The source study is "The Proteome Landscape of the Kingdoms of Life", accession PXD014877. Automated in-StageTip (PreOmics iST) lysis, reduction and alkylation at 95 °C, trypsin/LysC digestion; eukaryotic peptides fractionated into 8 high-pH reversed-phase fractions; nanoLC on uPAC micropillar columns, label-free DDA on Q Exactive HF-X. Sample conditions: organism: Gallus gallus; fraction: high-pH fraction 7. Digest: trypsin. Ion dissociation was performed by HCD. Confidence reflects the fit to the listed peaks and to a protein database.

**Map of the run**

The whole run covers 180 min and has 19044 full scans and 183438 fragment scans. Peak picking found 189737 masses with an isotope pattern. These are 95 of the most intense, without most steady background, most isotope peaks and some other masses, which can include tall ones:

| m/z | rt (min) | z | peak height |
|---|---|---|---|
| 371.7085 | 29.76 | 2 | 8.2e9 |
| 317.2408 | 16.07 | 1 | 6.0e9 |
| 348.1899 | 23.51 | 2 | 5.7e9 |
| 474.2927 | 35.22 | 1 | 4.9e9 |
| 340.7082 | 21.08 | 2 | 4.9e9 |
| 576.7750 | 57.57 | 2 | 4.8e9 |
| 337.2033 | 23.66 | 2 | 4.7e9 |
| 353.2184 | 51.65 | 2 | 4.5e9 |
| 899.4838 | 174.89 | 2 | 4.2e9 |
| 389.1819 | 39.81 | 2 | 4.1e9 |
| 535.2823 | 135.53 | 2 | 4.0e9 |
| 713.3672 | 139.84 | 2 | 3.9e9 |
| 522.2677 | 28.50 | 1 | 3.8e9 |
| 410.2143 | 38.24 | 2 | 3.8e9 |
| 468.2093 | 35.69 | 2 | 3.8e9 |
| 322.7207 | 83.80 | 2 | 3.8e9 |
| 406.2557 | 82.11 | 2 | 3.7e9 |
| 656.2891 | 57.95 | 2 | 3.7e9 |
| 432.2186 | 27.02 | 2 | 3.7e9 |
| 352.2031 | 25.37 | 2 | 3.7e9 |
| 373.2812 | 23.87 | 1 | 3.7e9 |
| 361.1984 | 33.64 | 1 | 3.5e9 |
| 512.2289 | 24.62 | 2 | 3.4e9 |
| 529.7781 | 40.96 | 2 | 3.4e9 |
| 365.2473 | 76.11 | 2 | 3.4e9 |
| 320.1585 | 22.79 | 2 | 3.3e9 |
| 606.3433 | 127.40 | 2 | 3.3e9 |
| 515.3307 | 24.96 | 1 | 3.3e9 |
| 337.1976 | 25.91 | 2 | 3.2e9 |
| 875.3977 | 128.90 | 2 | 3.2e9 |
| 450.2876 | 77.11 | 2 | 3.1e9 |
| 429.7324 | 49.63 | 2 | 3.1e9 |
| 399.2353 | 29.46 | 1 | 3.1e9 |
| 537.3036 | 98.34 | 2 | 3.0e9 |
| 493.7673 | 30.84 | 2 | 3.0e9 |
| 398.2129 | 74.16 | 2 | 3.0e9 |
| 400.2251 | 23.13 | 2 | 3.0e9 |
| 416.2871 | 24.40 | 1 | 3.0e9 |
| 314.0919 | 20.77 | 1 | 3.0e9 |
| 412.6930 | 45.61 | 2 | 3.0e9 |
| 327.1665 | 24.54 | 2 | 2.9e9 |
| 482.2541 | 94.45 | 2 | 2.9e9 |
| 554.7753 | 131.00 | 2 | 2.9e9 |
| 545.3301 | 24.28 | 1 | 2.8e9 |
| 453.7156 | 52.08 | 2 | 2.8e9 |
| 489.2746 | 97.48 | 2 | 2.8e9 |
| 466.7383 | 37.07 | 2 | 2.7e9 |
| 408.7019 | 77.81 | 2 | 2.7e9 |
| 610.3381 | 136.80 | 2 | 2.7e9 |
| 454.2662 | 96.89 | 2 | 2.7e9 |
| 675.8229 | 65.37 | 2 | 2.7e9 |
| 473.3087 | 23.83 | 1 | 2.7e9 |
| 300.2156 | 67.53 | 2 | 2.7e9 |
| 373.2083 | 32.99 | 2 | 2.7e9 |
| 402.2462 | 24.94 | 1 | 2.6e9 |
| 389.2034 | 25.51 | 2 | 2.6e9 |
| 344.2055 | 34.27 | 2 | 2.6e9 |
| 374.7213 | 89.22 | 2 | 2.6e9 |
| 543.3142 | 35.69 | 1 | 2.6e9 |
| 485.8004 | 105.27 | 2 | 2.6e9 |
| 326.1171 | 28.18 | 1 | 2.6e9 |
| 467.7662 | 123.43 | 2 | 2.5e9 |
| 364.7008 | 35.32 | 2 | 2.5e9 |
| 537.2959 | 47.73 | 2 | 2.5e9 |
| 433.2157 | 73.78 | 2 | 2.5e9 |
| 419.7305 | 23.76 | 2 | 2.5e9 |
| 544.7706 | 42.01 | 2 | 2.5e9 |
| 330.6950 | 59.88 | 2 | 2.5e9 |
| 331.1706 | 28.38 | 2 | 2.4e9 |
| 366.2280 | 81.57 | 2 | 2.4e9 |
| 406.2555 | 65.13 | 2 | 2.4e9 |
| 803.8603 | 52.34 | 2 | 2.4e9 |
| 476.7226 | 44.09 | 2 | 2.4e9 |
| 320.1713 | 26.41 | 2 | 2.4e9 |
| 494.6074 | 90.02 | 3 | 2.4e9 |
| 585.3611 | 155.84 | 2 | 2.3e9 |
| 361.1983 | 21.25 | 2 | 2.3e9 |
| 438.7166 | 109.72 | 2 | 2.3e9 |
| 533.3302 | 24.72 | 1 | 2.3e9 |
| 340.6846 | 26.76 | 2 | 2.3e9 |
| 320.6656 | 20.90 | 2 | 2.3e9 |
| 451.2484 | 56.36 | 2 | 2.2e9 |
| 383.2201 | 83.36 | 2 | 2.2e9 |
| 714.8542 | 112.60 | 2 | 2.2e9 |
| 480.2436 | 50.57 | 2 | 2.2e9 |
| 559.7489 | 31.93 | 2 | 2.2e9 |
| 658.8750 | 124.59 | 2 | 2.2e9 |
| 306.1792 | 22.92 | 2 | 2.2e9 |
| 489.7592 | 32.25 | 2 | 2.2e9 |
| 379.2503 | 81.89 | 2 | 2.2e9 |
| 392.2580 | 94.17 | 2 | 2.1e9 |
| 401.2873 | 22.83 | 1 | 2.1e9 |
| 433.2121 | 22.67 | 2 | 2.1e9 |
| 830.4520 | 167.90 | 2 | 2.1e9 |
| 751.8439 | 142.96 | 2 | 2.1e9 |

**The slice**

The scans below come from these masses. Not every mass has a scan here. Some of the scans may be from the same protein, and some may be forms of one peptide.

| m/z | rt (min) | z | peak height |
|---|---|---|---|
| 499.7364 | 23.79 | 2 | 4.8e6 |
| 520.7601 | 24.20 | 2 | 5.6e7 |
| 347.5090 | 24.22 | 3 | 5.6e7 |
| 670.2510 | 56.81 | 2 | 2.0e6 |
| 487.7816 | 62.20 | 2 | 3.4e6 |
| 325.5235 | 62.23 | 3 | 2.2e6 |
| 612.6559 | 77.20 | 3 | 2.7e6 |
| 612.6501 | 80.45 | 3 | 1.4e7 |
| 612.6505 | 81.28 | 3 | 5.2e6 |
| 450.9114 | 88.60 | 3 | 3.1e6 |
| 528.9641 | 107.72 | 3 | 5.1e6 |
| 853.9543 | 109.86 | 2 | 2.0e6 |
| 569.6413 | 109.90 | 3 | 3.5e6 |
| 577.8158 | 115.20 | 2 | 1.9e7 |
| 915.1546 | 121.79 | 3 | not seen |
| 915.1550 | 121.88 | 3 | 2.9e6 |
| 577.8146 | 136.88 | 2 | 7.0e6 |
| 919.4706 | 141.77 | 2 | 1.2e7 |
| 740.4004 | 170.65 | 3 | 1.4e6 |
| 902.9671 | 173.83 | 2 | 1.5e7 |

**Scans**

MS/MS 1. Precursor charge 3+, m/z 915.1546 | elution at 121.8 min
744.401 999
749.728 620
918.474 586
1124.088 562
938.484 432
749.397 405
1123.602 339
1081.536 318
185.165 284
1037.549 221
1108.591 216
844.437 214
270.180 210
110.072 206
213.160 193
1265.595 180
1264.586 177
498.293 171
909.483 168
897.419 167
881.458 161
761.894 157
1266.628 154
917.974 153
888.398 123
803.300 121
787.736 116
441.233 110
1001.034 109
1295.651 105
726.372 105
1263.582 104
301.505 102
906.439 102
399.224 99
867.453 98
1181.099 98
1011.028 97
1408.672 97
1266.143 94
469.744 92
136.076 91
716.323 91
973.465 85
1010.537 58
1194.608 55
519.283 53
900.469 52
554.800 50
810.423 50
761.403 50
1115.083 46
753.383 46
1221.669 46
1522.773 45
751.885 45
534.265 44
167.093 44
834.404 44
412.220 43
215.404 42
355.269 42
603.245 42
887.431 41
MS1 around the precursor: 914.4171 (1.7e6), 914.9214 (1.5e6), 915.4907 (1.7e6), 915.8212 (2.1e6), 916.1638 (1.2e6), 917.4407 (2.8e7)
Proposed peptide: VLGLDPEK[Carbamidomethyl]TNVNGGAIAVGHPLGASGSR
Confidence: favoured
Runners-up: VLGLDPE[Carbamidomethyl]KTNVNGGAIAVGHPLGASGSR (outside chance)
From: Acetyl-CoA acyltransferase 2 (ACAA2, A0A8V0Y9E4), if the peptide is right
Annotated peaks, assuming the first: y6 534.27; y8 +PL 744.40; y9 +H 881.46; y9^2 441.23; y10 +G 938.48; y10^2 469.74; y11 +V 1037.55; y11^2 519.28; y12 +A 1108.59; y12^2 554.80; y13 +I 1221.67; y18^2 810.42; y19^2 +N 867.45; y20^2 +T 917.97; y23^2 +PEK[Carbamidomethyl] 1123.60; y24^2 +D 1181.10; y26^2 +GL 1266.14; y26^3 844.44; b2 +VL 213.16; b3 +G 270.18; b5 +LD 498.29; b9 1010.54; b14^2 726.37; b15 +A 1522.77; b15^2 761.89; y17-H2O^2 751.89; y23-NH3^2 1115.08; b15-NH3^2 753.38; a2 185.17; p-NH3^3 909.48; internal LGLD 399.22; internal PEK[Carbamidomethyl] 412.22; Imm-H 110.07

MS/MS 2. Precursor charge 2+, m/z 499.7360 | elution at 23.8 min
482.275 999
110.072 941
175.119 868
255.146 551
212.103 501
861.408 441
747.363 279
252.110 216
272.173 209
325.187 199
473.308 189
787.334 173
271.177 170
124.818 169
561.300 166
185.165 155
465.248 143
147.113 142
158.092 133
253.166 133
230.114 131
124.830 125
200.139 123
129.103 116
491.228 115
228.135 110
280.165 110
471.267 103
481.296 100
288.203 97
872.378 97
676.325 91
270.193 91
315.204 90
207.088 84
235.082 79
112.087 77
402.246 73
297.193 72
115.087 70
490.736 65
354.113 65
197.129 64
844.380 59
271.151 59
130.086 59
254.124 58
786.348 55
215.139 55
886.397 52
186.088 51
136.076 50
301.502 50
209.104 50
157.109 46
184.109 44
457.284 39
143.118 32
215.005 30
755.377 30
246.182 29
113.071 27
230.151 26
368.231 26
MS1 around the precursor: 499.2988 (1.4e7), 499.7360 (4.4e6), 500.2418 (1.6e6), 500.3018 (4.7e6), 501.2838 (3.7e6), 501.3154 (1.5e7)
Proposed peptide: HNADGSIER
Confidence: uncertain
Runners-up: HNADALSDR (outside chance)
Annotated peaks, assuming the first: y1 +R 175.12; y5 561.30; y6 +D 676.33; y7 +A 747.36; y8 +N 861.41; b2 +HN 252.11; y1-H2O 157.11; y1-NH3 158.09; y8-NH3 844.38; b2-NH3 235.08; p-H2O^2 490.74; p-NH3^2 491.23; Imm-H 110.07; Imm-R-NH3 112.09

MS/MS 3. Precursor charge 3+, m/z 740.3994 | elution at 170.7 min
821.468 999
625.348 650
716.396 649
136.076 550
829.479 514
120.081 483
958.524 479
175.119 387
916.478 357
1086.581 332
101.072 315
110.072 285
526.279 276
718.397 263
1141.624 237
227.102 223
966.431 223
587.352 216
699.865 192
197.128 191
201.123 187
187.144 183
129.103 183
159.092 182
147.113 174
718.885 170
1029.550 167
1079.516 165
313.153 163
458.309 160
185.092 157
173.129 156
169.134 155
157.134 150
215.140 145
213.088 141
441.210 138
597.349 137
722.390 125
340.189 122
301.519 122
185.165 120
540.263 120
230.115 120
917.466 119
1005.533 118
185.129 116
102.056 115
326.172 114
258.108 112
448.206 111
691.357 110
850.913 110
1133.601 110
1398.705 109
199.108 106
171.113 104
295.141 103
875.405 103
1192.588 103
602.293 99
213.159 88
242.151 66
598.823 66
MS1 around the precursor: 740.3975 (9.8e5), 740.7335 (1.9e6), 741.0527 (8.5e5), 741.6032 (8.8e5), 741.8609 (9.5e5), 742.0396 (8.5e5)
Proposed peptide: FIAH[Carbamidomethyl]VPVPSQQEIEEALVR
Confidence: favoured
Runners-up: [Carbamidomethyl]-FIAHVPVPSQQEIEEALVR (outside chance)
From: Pre-mRNA-splicing factor ISY1 homolog (ISY1, Q9ULR0, Homo sapiens), if the peptide is right
Annotated peaks, assuming the first: y1 +R 175.12; y4 +ALV 458.31; y5 +E 587.35; y6 +E 716.40; y7 +I 829.48; y8 +E 958.52; y9 +Q 1086.58; y12^2 +PSQ 699.87; b4 526.28; b5 +V 625.35; b7 +PV 821.47; b10 +PSQ 1133.60; y10-H2O^2 598.82; y12-NH3^2 691.36; a5 597.35; internal IA-CO 157.13; internal VP-CO 169.13; internal PS 185.09; internal IA 185.13; internal LV-CO 185.17; internal VP 197.13; internal LV 213.16; internal QE-CO 230.12; internal QE 258.11; internal PSQ-H2O 295.14; internal PSQ 313.15; internal PSQQ 441.21; Imm-Q 101.07; Imm-E 102.06; Imm-H 110.07; Imm-F 120.08

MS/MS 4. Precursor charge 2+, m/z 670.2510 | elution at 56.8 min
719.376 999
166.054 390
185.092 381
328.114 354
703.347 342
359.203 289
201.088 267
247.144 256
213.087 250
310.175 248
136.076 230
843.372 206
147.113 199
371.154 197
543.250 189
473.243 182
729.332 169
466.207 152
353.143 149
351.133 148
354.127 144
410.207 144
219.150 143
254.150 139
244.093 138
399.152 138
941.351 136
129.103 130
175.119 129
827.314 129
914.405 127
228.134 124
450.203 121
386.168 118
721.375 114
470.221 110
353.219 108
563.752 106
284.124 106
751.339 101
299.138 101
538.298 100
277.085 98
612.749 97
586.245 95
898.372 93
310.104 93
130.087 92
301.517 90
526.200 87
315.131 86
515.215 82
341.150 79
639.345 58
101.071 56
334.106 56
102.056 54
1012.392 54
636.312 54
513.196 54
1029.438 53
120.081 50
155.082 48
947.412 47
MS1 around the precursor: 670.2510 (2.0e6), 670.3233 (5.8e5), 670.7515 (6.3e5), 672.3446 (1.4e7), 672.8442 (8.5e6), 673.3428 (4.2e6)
Proposed peptide: DPDANWDS[Phospho]PSR
Confidence: secure
From: AF4/FMR2 family member 4 (AFF4, Q9UHB7, Homo sapiens)
Annotated peaks: y1 +R 175.12; y3 +PS 359.20; y4 +S[Phospho] 526.20; y6 +WD 827.31; y7 +N 941.35; y8 +A 1012.39; y10^2 +PD 612.75; b2 +DP 213.09; b3 +D 328.11; b4 +A 399.15; b5 +N 513.20; y5-H3PO4 543.25; y6-H3PO4 729.33; y7-H3PO4 843.37; y8-H3PO4 914.41; y9-H3PO4 1029.44; y9-H3PO4^2 515.22; y10-H3PO4^2 563.75; b3-H2O 310.10; a2 185.09; a4 371.15; internal PDA 284.12

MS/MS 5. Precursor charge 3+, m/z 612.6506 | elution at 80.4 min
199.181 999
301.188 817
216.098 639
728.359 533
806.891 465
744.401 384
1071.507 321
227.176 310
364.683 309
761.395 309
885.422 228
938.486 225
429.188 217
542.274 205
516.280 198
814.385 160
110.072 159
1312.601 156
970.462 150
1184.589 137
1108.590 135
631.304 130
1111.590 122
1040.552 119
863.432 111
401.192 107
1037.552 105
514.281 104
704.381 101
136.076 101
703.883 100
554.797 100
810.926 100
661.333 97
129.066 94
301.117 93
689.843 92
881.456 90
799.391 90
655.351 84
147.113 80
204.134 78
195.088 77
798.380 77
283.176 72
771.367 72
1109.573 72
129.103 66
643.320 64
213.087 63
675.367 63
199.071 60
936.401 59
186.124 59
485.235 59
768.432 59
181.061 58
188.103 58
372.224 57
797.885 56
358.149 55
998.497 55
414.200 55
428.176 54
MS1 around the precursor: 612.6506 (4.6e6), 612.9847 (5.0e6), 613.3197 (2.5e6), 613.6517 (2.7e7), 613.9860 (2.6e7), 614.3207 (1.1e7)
Proposed peptide: TNVN[Deamidated]GGAIAVGHPLGASGSR
Confidence: probable
From: Acetyl-CoA acyltransferase 2 (ACAA2, A0A8V0Y9E4)
Annotated peaks: y8 744.40; y9 +H 881.46; y10 +G 938.49; y11 +V 1037.55; y12 +A 1108.59; y12^2 554.80; y15^2 +GAI 675.37; y16^2 +G 703.88; y17^2 +N[Deamidated] 761.40; y18^2 +V 810.93; b2 +TN 216.10; b8 728.36; b9 +A 799.39; b2-NH3 199.07; a2 188.10; internal N[Deamidated]GGA 301.12; Imm-H 110.07; y16^2 M+1 704.38

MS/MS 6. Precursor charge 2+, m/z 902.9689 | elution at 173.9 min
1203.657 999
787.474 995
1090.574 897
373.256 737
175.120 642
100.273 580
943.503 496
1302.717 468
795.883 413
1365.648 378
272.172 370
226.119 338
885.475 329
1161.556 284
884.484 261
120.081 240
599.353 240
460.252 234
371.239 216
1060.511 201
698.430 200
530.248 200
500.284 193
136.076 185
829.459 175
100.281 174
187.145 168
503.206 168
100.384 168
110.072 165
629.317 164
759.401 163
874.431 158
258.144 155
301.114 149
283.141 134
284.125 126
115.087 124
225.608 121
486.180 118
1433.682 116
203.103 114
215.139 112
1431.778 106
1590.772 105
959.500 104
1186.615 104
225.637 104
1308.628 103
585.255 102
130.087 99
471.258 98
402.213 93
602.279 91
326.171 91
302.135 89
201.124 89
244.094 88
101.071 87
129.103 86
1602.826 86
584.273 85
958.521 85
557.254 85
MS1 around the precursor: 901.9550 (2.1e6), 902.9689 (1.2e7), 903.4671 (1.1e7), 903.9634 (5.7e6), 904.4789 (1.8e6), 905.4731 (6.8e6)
Proposed peptide: TTGNEVLFNMVVEVPR
Confidence: secure
From: inorganic diphosphatase (PPA2, A0A8V0XKR9)
Annotated peaks: y1 +R 175.12; y2 +P 272.17; y3 +V 371.24; y4 +E 500.28; y5 +V 599.35; y6 +V 698.43; y7 +M 829.46; y8 +N 943.50; y9 +F 1090.57; y10 +L 1203.66; y11 +V 1302.72; y12 +E 1431.78; y14 +GN 1602.83; b2 +TT 203.10; b5 +GNE 503.21; b6 +V 602.28; y10-NH3 1186.62; b5-NH3 486.18; b6-H2O 584.27; b6-NH3 585.26; internal NE 244.09; internal GNE 301.11; internal EVP 326.17; Imm-F 120.08

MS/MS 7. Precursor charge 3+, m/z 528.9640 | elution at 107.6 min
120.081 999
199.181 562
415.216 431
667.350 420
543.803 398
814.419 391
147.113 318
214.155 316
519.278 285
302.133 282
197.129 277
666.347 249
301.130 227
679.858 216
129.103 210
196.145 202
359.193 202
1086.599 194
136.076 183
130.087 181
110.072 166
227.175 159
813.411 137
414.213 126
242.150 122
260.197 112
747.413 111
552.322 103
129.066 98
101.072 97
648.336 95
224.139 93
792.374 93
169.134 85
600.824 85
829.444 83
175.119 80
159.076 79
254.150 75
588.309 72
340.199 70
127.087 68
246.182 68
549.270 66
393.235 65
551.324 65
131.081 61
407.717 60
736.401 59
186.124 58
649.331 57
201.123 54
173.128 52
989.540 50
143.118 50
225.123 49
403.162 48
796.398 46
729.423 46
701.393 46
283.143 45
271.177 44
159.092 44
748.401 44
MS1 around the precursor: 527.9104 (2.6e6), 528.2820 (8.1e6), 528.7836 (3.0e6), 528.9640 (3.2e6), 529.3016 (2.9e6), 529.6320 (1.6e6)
Proposed peptide: LLSANPGK[Carbamidomethyl]VVC[Carbamidomethyl]ELK
Confidence: favoured
From: Acyl-coenzyme A thioesterase 13 (A0A8V0XVI6), if the peptide is right
Annotated peaks: y1 +K 147.11; y2 +L 260.20; y4 +C[Carbamidomethyl]E 549.27; y5 +V 648.34; y6 +V 747.41; y8 +GK[Carbamidomethyl] 989.54; y9 +P 1086.60; y9^2 543.80; y10^2 +N 600.82; y12^2 +SA 679.86; y13^2 +L 736.40; b2 +LL 227.18; y1-H2O 129.10; y1-NH3 130.09; a2 199.18; internal PGK[Carbamidomethyl] 340.20; internal C[Carbamidomethyl]EL 403.16

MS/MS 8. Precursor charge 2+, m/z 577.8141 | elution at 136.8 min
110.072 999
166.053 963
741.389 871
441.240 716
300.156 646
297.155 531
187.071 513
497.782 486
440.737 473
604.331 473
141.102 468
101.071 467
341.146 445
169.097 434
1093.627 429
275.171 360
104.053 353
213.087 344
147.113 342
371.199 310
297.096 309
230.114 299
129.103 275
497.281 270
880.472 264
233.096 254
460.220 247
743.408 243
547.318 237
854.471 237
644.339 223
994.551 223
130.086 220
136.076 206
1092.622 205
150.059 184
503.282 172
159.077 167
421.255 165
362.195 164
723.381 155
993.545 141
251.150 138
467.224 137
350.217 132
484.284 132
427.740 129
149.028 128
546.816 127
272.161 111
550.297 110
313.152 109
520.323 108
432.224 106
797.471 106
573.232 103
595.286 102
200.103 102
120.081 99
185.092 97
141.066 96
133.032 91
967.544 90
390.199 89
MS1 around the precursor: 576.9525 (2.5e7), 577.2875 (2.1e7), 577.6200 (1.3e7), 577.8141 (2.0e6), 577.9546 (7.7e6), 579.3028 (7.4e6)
Proposed peptide: TDHLLALDGAK selected as M+1
Confidence: favoured
From: hypothetical protein (AT9943_LOCUS776, A0A7G2DRW8, Arabidopsis thaliana), if the peptide is right
Annotated peaks: y1 +K 147.11; y3 +GA 275.17; y4 +D 390.20; y5 +L 503.28; b4 467.22; y1-H2O 129.10; y1-NH3 130.09; Imm-H 110.07

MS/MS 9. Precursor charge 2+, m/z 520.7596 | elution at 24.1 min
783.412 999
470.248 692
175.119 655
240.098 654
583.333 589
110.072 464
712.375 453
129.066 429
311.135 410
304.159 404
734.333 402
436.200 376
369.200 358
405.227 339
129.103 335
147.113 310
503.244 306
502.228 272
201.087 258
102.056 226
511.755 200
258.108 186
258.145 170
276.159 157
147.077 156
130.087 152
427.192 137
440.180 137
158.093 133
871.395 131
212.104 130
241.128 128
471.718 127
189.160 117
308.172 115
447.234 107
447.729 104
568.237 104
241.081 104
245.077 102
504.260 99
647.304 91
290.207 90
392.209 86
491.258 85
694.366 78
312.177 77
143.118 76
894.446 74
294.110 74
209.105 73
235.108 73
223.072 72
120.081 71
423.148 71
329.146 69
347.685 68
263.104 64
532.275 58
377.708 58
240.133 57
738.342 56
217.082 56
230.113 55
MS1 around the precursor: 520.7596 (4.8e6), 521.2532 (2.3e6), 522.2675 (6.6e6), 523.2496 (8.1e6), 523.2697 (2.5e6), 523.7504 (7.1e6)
Proposed peptide: EQAELTGHR
Confidence: secure
From: Serine/threonine-protein phosphatase PGAM5, mitochondrial (PGAM5, A0A8V0ZA69)
Annotated peaks: y1 +R 175.12; y2 +H 312.18; y3 +G 369.20; y4 +T 470.25; y5 +L 583.33; y6 +E 712.38; y7 +A 783.41; y7^2 392.21; b2 +EQ 258.11; b3 +A 329.15; y1-NH3 158.09; y6-H2O 694.37; y6-H2O^2 347.69; y8-NH3 894.45; y8-H2O^2 447.23; y8-NH3^2 447.73; b2-H2O 240.10; b2-NH3 241.08; b3-H2O 311.14; b4-H2O 440.18; a1 102.06; a2 230.11; p-H2O^2 511.76; internal AE 201.09; Imm-H 110.07

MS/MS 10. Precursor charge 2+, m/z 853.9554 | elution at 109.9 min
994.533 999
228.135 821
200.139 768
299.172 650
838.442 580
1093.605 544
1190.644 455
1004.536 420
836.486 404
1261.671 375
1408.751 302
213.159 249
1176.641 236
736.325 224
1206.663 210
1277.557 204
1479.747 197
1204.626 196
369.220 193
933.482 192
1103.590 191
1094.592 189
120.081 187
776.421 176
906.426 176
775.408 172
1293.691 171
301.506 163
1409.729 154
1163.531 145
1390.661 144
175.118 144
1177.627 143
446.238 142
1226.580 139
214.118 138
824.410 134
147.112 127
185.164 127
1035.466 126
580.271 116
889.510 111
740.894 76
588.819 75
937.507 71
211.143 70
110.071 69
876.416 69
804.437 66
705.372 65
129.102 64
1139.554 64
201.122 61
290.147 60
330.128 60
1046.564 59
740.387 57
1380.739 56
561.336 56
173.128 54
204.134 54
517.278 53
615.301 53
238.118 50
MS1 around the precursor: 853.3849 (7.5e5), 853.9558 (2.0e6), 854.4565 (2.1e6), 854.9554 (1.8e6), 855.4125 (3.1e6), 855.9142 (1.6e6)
Proposed peptide: NIAFASVDLTNK[Carbamidomethyl]ATGK
Confidence: favoured
From: Acyl-coenzyme A thioesterase 13 (A0A8V0XVI6), if the peptide is right
Annotated peaks: y1 +K 147.11; y2 +G 204.13; y5 +K[Carbamidomethyl]AT 561.34; y7 +TN 776.42; y8 +L 889.51; y9 +D 1004.54; y10 +V 1103.59; y11 +S 1190.64; y12 +A 1261.67; y13 +F 1408.75; y14^2 +A 740.39; b2 +NI 228.14; b3 +A 299.17; b4 +F 446.24; b5 +A 517.28; y1-H2O 129.10; a2 200.14; internal AFA 290.15; Imm-F 120.08; y14^2 M+1 740.89

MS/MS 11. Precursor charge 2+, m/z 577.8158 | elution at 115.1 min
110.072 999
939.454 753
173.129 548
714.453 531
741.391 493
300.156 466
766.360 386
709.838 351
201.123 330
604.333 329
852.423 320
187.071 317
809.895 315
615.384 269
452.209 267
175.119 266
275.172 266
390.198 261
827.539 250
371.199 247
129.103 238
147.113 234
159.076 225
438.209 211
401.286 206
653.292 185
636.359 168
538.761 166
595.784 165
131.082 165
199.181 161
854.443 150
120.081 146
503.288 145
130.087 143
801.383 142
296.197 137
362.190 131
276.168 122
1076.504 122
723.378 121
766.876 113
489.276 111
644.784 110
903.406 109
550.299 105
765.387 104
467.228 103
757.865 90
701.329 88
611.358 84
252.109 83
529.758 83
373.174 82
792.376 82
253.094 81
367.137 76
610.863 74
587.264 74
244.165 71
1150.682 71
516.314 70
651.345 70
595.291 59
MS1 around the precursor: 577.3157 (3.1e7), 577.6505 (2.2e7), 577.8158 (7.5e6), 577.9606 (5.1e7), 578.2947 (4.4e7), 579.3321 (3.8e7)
Proposed peptide: TDHLLALDGAK selected as M+1
Confidence: secure
From: hypothetical protein (AT9943_LOCUS776, A0A7G2DRW8, Arabidopsis thaliana)
Annotated peaks: y1 +K 147.11; y3 +GA 275.17; y4 +D 390.20; y5 +L 503.29; b4 467.23; b6 +LA 651.35; y1-H2O 129.10; y1-NH3 130.09; y2-NH3 201.12; y4-NH3 373.17; Imm-H 110.07

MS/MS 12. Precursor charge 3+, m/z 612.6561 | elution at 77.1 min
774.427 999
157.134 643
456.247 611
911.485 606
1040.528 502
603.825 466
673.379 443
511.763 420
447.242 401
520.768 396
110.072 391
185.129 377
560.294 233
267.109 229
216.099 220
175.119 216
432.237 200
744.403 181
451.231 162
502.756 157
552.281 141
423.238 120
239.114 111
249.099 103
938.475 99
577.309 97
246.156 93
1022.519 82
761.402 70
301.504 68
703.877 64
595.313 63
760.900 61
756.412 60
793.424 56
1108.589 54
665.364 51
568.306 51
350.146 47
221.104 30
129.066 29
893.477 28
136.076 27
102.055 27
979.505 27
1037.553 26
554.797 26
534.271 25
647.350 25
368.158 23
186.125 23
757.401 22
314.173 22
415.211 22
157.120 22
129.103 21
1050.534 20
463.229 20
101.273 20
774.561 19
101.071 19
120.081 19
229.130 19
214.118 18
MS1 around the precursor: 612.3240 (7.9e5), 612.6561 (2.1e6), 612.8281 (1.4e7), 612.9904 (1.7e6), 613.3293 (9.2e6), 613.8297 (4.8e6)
Proposed peptide: TNVNGGAIAVGHPLGASGSR selected as M+1
Confidence: probable
From: Acetyl-CoA acyltransferase 2 (ACAA2, A0A8V0Y9E4)
Annotated peaks: y1 +R 175.12; y6 534.27; y7 +L 647.35; y8 +P 744.40; y10 +GH 938.48; y11 +V 1037.55; y12 +A 1108.59; y12^2 554.80; y16^2 703.88; y17^2 +N 760.90; b2 +TN 216.10; Imm-H 110.07; y17^2 M+1 761.40

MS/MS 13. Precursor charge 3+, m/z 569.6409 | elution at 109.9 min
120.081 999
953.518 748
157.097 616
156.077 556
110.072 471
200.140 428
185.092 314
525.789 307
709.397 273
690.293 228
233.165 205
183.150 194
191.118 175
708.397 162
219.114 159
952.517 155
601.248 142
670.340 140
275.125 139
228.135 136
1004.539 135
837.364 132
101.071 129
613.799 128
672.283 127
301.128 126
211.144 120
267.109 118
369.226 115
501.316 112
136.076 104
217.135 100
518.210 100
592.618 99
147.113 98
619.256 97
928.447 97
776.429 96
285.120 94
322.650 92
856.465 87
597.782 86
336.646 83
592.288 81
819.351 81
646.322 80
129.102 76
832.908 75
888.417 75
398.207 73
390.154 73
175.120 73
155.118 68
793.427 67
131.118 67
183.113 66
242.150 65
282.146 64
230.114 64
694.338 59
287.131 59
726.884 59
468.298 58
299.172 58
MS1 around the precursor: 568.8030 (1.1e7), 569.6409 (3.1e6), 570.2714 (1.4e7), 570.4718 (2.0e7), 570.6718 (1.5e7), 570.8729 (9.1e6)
Proposed peptide: NIAFASVDLTNK[Carbamidomethyl]ATGK
Confidence: outside chance
From: Acyl-coenzyme A thioesterase 13 (A0A8V0XVI6), if the peptide is right
Annotated peaks: y1 +K 147.11; y7 776.43; y9 +DL 1004.54; b2 +NI 228.14; b3 +A 299.17; y1-H2O 129.10; b3-NH3 282.15; a2 200.14; Imm-F 120.08

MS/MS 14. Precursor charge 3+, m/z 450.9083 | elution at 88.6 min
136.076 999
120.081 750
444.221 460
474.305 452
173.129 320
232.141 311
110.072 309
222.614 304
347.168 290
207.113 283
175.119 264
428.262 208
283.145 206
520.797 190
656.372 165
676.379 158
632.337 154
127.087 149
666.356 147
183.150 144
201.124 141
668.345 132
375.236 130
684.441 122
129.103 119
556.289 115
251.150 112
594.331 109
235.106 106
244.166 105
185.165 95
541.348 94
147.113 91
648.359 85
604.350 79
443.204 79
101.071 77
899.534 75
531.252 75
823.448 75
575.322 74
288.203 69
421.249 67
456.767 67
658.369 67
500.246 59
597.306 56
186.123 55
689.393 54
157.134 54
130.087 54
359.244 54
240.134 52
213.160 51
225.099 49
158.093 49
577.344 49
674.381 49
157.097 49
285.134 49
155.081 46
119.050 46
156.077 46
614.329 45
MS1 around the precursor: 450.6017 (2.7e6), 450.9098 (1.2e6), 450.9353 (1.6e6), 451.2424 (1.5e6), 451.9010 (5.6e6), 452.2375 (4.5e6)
Proposed peptide: YFGAAK[Carbamidomethyl]DLPGVR
Confidence: probable
From: Pre-mRNA-splicing factor ISY1 homolog (ISY1, Q9ULR0, Homo sapiens) (or a close relative)
Annotated peaks: y1 +R 175.12; y4 +PGV 428.26; y5 +L 541.35; y6 +D 656.37; y7^2 +K[Carbamidomethyl] 421.25; y8^2 +A 456.77; y10^2 +GA 520.80; y11^2 +F 594.33; y1-NH3 158.09; a2 283.15; Imm-F 120.08; Imm-Y 136.08

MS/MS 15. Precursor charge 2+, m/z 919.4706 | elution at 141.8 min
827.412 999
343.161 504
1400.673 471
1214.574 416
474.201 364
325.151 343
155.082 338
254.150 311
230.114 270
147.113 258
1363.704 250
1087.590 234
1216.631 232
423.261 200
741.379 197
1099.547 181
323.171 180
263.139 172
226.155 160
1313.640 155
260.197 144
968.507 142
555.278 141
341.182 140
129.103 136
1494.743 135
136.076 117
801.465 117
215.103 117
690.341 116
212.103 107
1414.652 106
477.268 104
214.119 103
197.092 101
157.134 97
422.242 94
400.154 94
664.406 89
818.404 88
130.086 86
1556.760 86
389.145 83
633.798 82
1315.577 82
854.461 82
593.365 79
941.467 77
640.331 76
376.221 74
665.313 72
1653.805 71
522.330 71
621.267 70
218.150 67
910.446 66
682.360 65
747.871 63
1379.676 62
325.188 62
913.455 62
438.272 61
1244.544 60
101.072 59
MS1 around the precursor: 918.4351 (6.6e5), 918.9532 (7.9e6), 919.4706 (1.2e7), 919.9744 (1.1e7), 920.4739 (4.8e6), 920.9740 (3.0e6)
Proposed peptide: ALPGVSVDMNITYTSAAK
Confidence: secure
From: Acyl-coenzyme A thioesterase 13 (A0A8V0XVI6)
Annotated peaks: y1 +K 147.11; y2 +A 218.15; y4 +SA 376.22; y5 +T 477.27; y6 +Y 640.33; y7 +T 741.38; y8 +I 854.46; y9 +N 968.51; y10 +M 1099.55; y11 +D 1214.57; y12 +V 1313.64; y13 +S 1400.67; y15 +GV 1556.76; y16 +P 1653.81; y16^2 827.41; b5 438.27; y1-H2O 129.10; y1-NH3 130.09; y16-H2O^2 818.40; a2 157.13; internal SAA-H2O 212.10; internal SAA 230.11; internal PGV 254.15; internal PGVS 341.18; internal DMNI 474.20; internal PGVSVD 555.28; Imm-Y 136.08

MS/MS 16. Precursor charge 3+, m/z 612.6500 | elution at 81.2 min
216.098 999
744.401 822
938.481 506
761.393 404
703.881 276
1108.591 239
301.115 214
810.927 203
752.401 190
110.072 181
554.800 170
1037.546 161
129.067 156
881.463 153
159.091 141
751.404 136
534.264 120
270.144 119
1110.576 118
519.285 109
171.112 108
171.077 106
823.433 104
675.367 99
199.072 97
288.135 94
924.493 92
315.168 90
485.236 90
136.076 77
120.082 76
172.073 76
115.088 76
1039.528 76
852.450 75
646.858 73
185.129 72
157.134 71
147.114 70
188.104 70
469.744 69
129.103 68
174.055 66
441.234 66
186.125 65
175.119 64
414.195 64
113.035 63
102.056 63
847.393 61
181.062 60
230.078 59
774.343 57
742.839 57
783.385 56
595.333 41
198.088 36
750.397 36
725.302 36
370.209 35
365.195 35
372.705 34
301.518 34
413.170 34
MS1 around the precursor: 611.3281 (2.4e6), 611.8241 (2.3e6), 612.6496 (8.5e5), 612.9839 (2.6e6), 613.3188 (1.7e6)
Same precursor as scan 5. Shared peaks include that scan's y10, y11, y12, y12^2, y15^2, y16^2, y17^2 and y18^2.
Proposed peptide: TNVN[Deamidated]GGAIAVGHPLGASGSR
Confidence: secure
From: Acetyl-CoA acyltransferase 2 (ACAA2, A0A8V0Y9E4)
Annotated peaks: y1 +R 175.12; y6 534.26; y8 +PL 744.40; y8^2 372.71; y9 +H 881.46; y9^2 441.23; y10 +G 938.48; y10^2 469.74; y11 +V 1037.55; y11^2 519.29; y12 +A 1108.59; y12^2 554.80; y14^2 +AI 646.86; y15^2 +G 675.37; y16^2 +G 703.88; y17^2 +N[Deamidated] 761.39; y18^2 +V 810.93; b2 +TN 216.10; b3 +V 315.17; b2-H2O 198.09; b2-NH3 199.07; b4-NH3 413.17; a2 188.10; internal GA 129.07; internal AI-CO 157.13; internal AV 171.11; internal AI 185.13; internal N[Deamidated]GG 230.08; internal N[Deamidated]GGA 301.12; internal AVGH 365.20; Imm-H 110.07

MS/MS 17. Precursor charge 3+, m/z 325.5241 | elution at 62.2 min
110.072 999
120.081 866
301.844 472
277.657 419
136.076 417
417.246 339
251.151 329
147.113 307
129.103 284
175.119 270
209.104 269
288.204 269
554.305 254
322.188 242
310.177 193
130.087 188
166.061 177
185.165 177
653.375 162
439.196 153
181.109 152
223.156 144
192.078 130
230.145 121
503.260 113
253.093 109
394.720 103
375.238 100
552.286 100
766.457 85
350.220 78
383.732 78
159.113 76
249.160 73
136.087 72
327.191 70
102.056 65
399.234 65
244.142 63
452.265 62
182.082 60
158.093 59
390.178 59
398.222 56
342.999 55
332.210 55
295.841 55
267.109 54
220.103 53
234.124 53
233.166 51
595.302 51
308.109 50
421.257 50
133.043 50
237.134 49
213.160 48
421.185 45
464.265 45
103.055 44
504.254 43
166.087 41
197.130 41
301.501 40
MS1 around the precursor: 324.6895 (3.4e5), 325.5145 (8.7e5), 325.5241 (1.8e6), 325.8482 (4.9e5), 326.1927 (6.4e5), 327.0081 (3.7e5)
Proposed peptide: AHLVHELR
Confidence: secure
From: Acetyl-CoA acyltransferase 2 (ACAA2, A0A8V0Y9E4)
Annotated peaks: y1 +R 175.12; y2 +L 288.20; y3 +E 417.25; y4 +H 554.31; y4^2 277.66; y5 +V 653.38; y5^2 327.19; y6 +L 766.46; y6^2 383.73; y7^2 +H 452.27; y7^3 301.84; b2 +AH 209.10; b3 +L 322.19; b4 +V 421.26; y1-NH3 158.09; y3-H2O 399.23; a2 181.11; internal HLV 350.22; Imm-E 102.06; Imm-H 110.07

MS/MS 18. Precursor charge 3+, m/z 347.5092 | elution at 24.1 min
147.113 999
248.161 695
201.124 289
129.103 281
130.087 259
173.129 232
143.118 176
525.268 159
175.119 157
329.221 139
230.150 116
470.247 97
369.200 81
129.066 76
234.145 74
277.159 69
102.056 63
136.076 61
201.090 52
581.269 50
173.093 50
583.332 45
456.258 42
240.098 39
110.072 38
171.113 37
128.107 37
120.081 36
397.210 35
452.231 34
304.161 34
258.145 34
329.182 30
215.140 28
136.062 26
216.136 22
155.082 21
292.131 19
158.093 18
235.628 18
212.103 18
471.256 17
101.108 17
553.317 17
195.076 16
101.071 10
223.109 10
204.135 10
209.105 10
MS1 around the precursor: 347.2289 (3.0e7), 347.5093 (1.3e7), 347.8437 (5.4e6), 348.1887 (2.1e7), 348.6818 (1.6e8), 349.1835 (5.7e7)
Same neutral mass as scan 9, in a different charge state and at about the same time. Shared peaks include that scan's y1, y3, y4 and y5.
Proposed peptide: EQAELTGHR
Confidence: favoured
From: Serine/threonine-protein phosphatase PGAM5, mitochondrial (PGAM5, A0A8V0ZA69), if the peptide is right
Annotated peaks: y1 +R 175.12; y3 +GH 369.20; y4 +T 470.25; y4^2 235.63; y5 +L 583.33; y1-NH3 158.09; b2-H2O 240.10; a1 102.06; Imm-Q 101.07; Imm-H 110.07

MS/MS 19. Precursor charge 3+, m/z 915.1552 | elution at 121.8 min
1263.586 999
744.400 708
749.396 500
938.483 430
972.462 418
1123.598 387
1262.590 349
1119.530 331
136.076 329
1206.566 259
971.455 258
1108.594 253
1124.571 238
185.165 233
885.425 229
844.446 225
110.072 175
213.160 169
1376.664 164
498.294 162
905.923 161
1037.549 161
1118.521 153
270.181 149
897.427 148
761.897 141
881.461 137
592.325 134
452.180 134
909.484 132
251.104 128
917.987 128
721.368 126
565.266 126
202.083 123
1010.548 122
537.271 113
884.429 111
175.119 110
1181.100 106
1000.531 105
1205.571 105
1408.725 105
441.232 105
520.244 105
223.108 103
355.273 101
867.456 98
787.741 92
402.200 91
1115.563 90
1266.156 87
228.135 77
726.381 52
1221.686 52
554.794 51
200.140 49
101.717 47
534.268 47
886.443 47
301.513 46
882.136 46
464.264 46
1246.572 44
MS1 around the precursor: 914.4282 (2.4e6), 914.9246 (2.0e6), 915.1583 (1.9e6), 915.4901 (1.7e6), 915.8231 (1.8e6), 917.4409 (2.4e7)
Compared with scan 5, the neutral mass is about 907.51 Da heavier. The peaks in common include that scan's y8, y9, y10, y11, y12 and y12^2.
Proposed peptide: VLGLDPEK[Carbamidomethyl]TNVNGGAIAVGHPLGASGSR
Confidence: favoured
Runners-up: VLGLDPE[Carbamidomethyl]KTNVNGGAIAVGHPLGASGSR (outside chance)
From: Acetyl-CoA acyltransferase 2 (ACAA2, A0A8V0Y9E4), if the peptide is right
Annotated peaks, assuming the first: y1 +R 175.12; y6 534.27; y8 +PL 744.40; y9 +H 881.46; y9^2 441.23; y10 +G 938.48; y11 +V 1037.55; y12 +A 1108.59; y12^2 554.79; y13 +I 1221.69; y19^2 867.46; y20^2 +T 917.99; y23^2 +PEK[Carbamidomethyl] 1123.60; y24^2 +D 1181.10; y26^2 +GL 1266.16; y27^3 +L 882.14; b2 +VL 213.16; b3 +G 270.18; b5 +LD 498.29; b9 1010.55; b14^2 726.38; b15^2 +A 761.90; b20^2 1000.53; a2 185.17; p-NH3^3 909.48; internal AVG 228.14; Imm-H 110.07

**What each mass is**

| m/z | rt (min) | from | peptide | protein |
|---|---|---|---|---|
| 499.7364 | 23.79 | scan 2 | HNADGSIER (uncertain) | - |
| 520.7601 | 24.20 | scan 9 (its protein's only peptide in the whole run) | EQAELTGHR | PGAM5 (rests on one peptide) |
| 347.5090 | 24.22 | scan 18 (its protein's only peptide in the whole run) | EQAELTGHR (uncertain) | PGAM5, if the peptide is right (rests on one peptide) |
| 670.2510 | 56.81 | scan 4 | DPDANWDS[Phospho]PSR | AFF4 |
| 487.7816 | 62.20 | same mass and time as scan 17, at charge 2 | AHLVHELR | ACAA2 |
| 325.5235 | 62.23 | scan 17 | AHLVHELR | ACAA2 |
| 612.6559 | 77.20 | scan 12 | TNVNGGAIAVGHPLGASGSR selected as M+1 | ACAA2 |
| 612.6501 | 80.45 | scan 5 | TNVN[Deamidated]GGAIAVGHPLGASGSR | ACAA2 |
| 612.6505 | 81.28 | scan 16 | TNVN[Deamidated]GGAIAVGHPLGASGSR | ACAA2 |
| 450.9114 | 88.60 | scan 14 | YFGAAK[Carbamidomethyl]DLPGVR | ISY1 (or a close relative) |
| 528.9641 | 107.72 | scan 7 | LLSANPGK[Carbamidomethyl]VVC[Carbamidomethyl]ELK (uncertain) | Acyl-coenzyme A thioesterase 13 (A0A8V0XVI6), if the peptide is right |
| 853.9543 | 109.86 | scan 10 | NIAFASVDLTNK[Carbamidomethyl]ATGK (uncertain) | Acyl-coenzyme A thioesterase 13 (A0A8V0XVI6), if the peptide is right |
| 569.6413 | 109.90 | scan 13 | NIAFASVDLTNK[Carbamidomethyl]ATGK (only a guess) | Acyl-coenzyme A thioesterase 13 (A0A8V0XVI6), if the peptide is right |
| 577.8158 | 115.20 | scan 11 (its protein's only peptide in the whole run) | TDHLLALDGAK selected as M+1 | hypothetical protein (A0A7G2DRW8) (rests on one peptide) |
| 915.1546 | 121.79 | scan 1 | VLGLDPEK[Carbamidomethyl]TNVNGGAIAVGHPLGASGSR (uncertain) | ACAA2, if the peptide is right |
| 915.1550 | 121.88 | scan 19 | VLGLDPEK[Carbamidomethyl]TNVNGGAIAVGHPLGASGSR (uncertain) | ACAA2, if the peptide is right |
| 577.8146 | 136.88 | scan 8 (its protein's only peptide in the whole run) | TDHLLALDGAK selected as M+1 (uncertain) | hypothetical protein (A0A7G2DRW8), if the peptide is right (rests on one peptide) |
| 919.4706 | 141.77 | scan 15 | ALPGVSVDMNITYTSAAK | Acyl-coenzyme A thioesterase 13 (A0A8V0XVI6) |
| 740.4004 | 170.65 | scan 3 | FIAH[Carbamidomethyl]VPVPSQQEIEEALVR (uncertain) | ISY1, if the peptide is right |
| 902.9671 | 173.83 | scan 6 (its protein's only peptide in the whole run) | TTGNEVLFNMVVEVPR | PPA2 (rests on one peptide) |

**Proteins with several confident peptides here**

- Scans 5, 12, 16 and 17: 2 peptides of Acetyl-CoA acyltransferase 2 (ACAA2, A0A8V0Y9E4). These scans cover residues 367-386 and 389-396 of its 422 residues. Scans 1 and 19 may belong here too.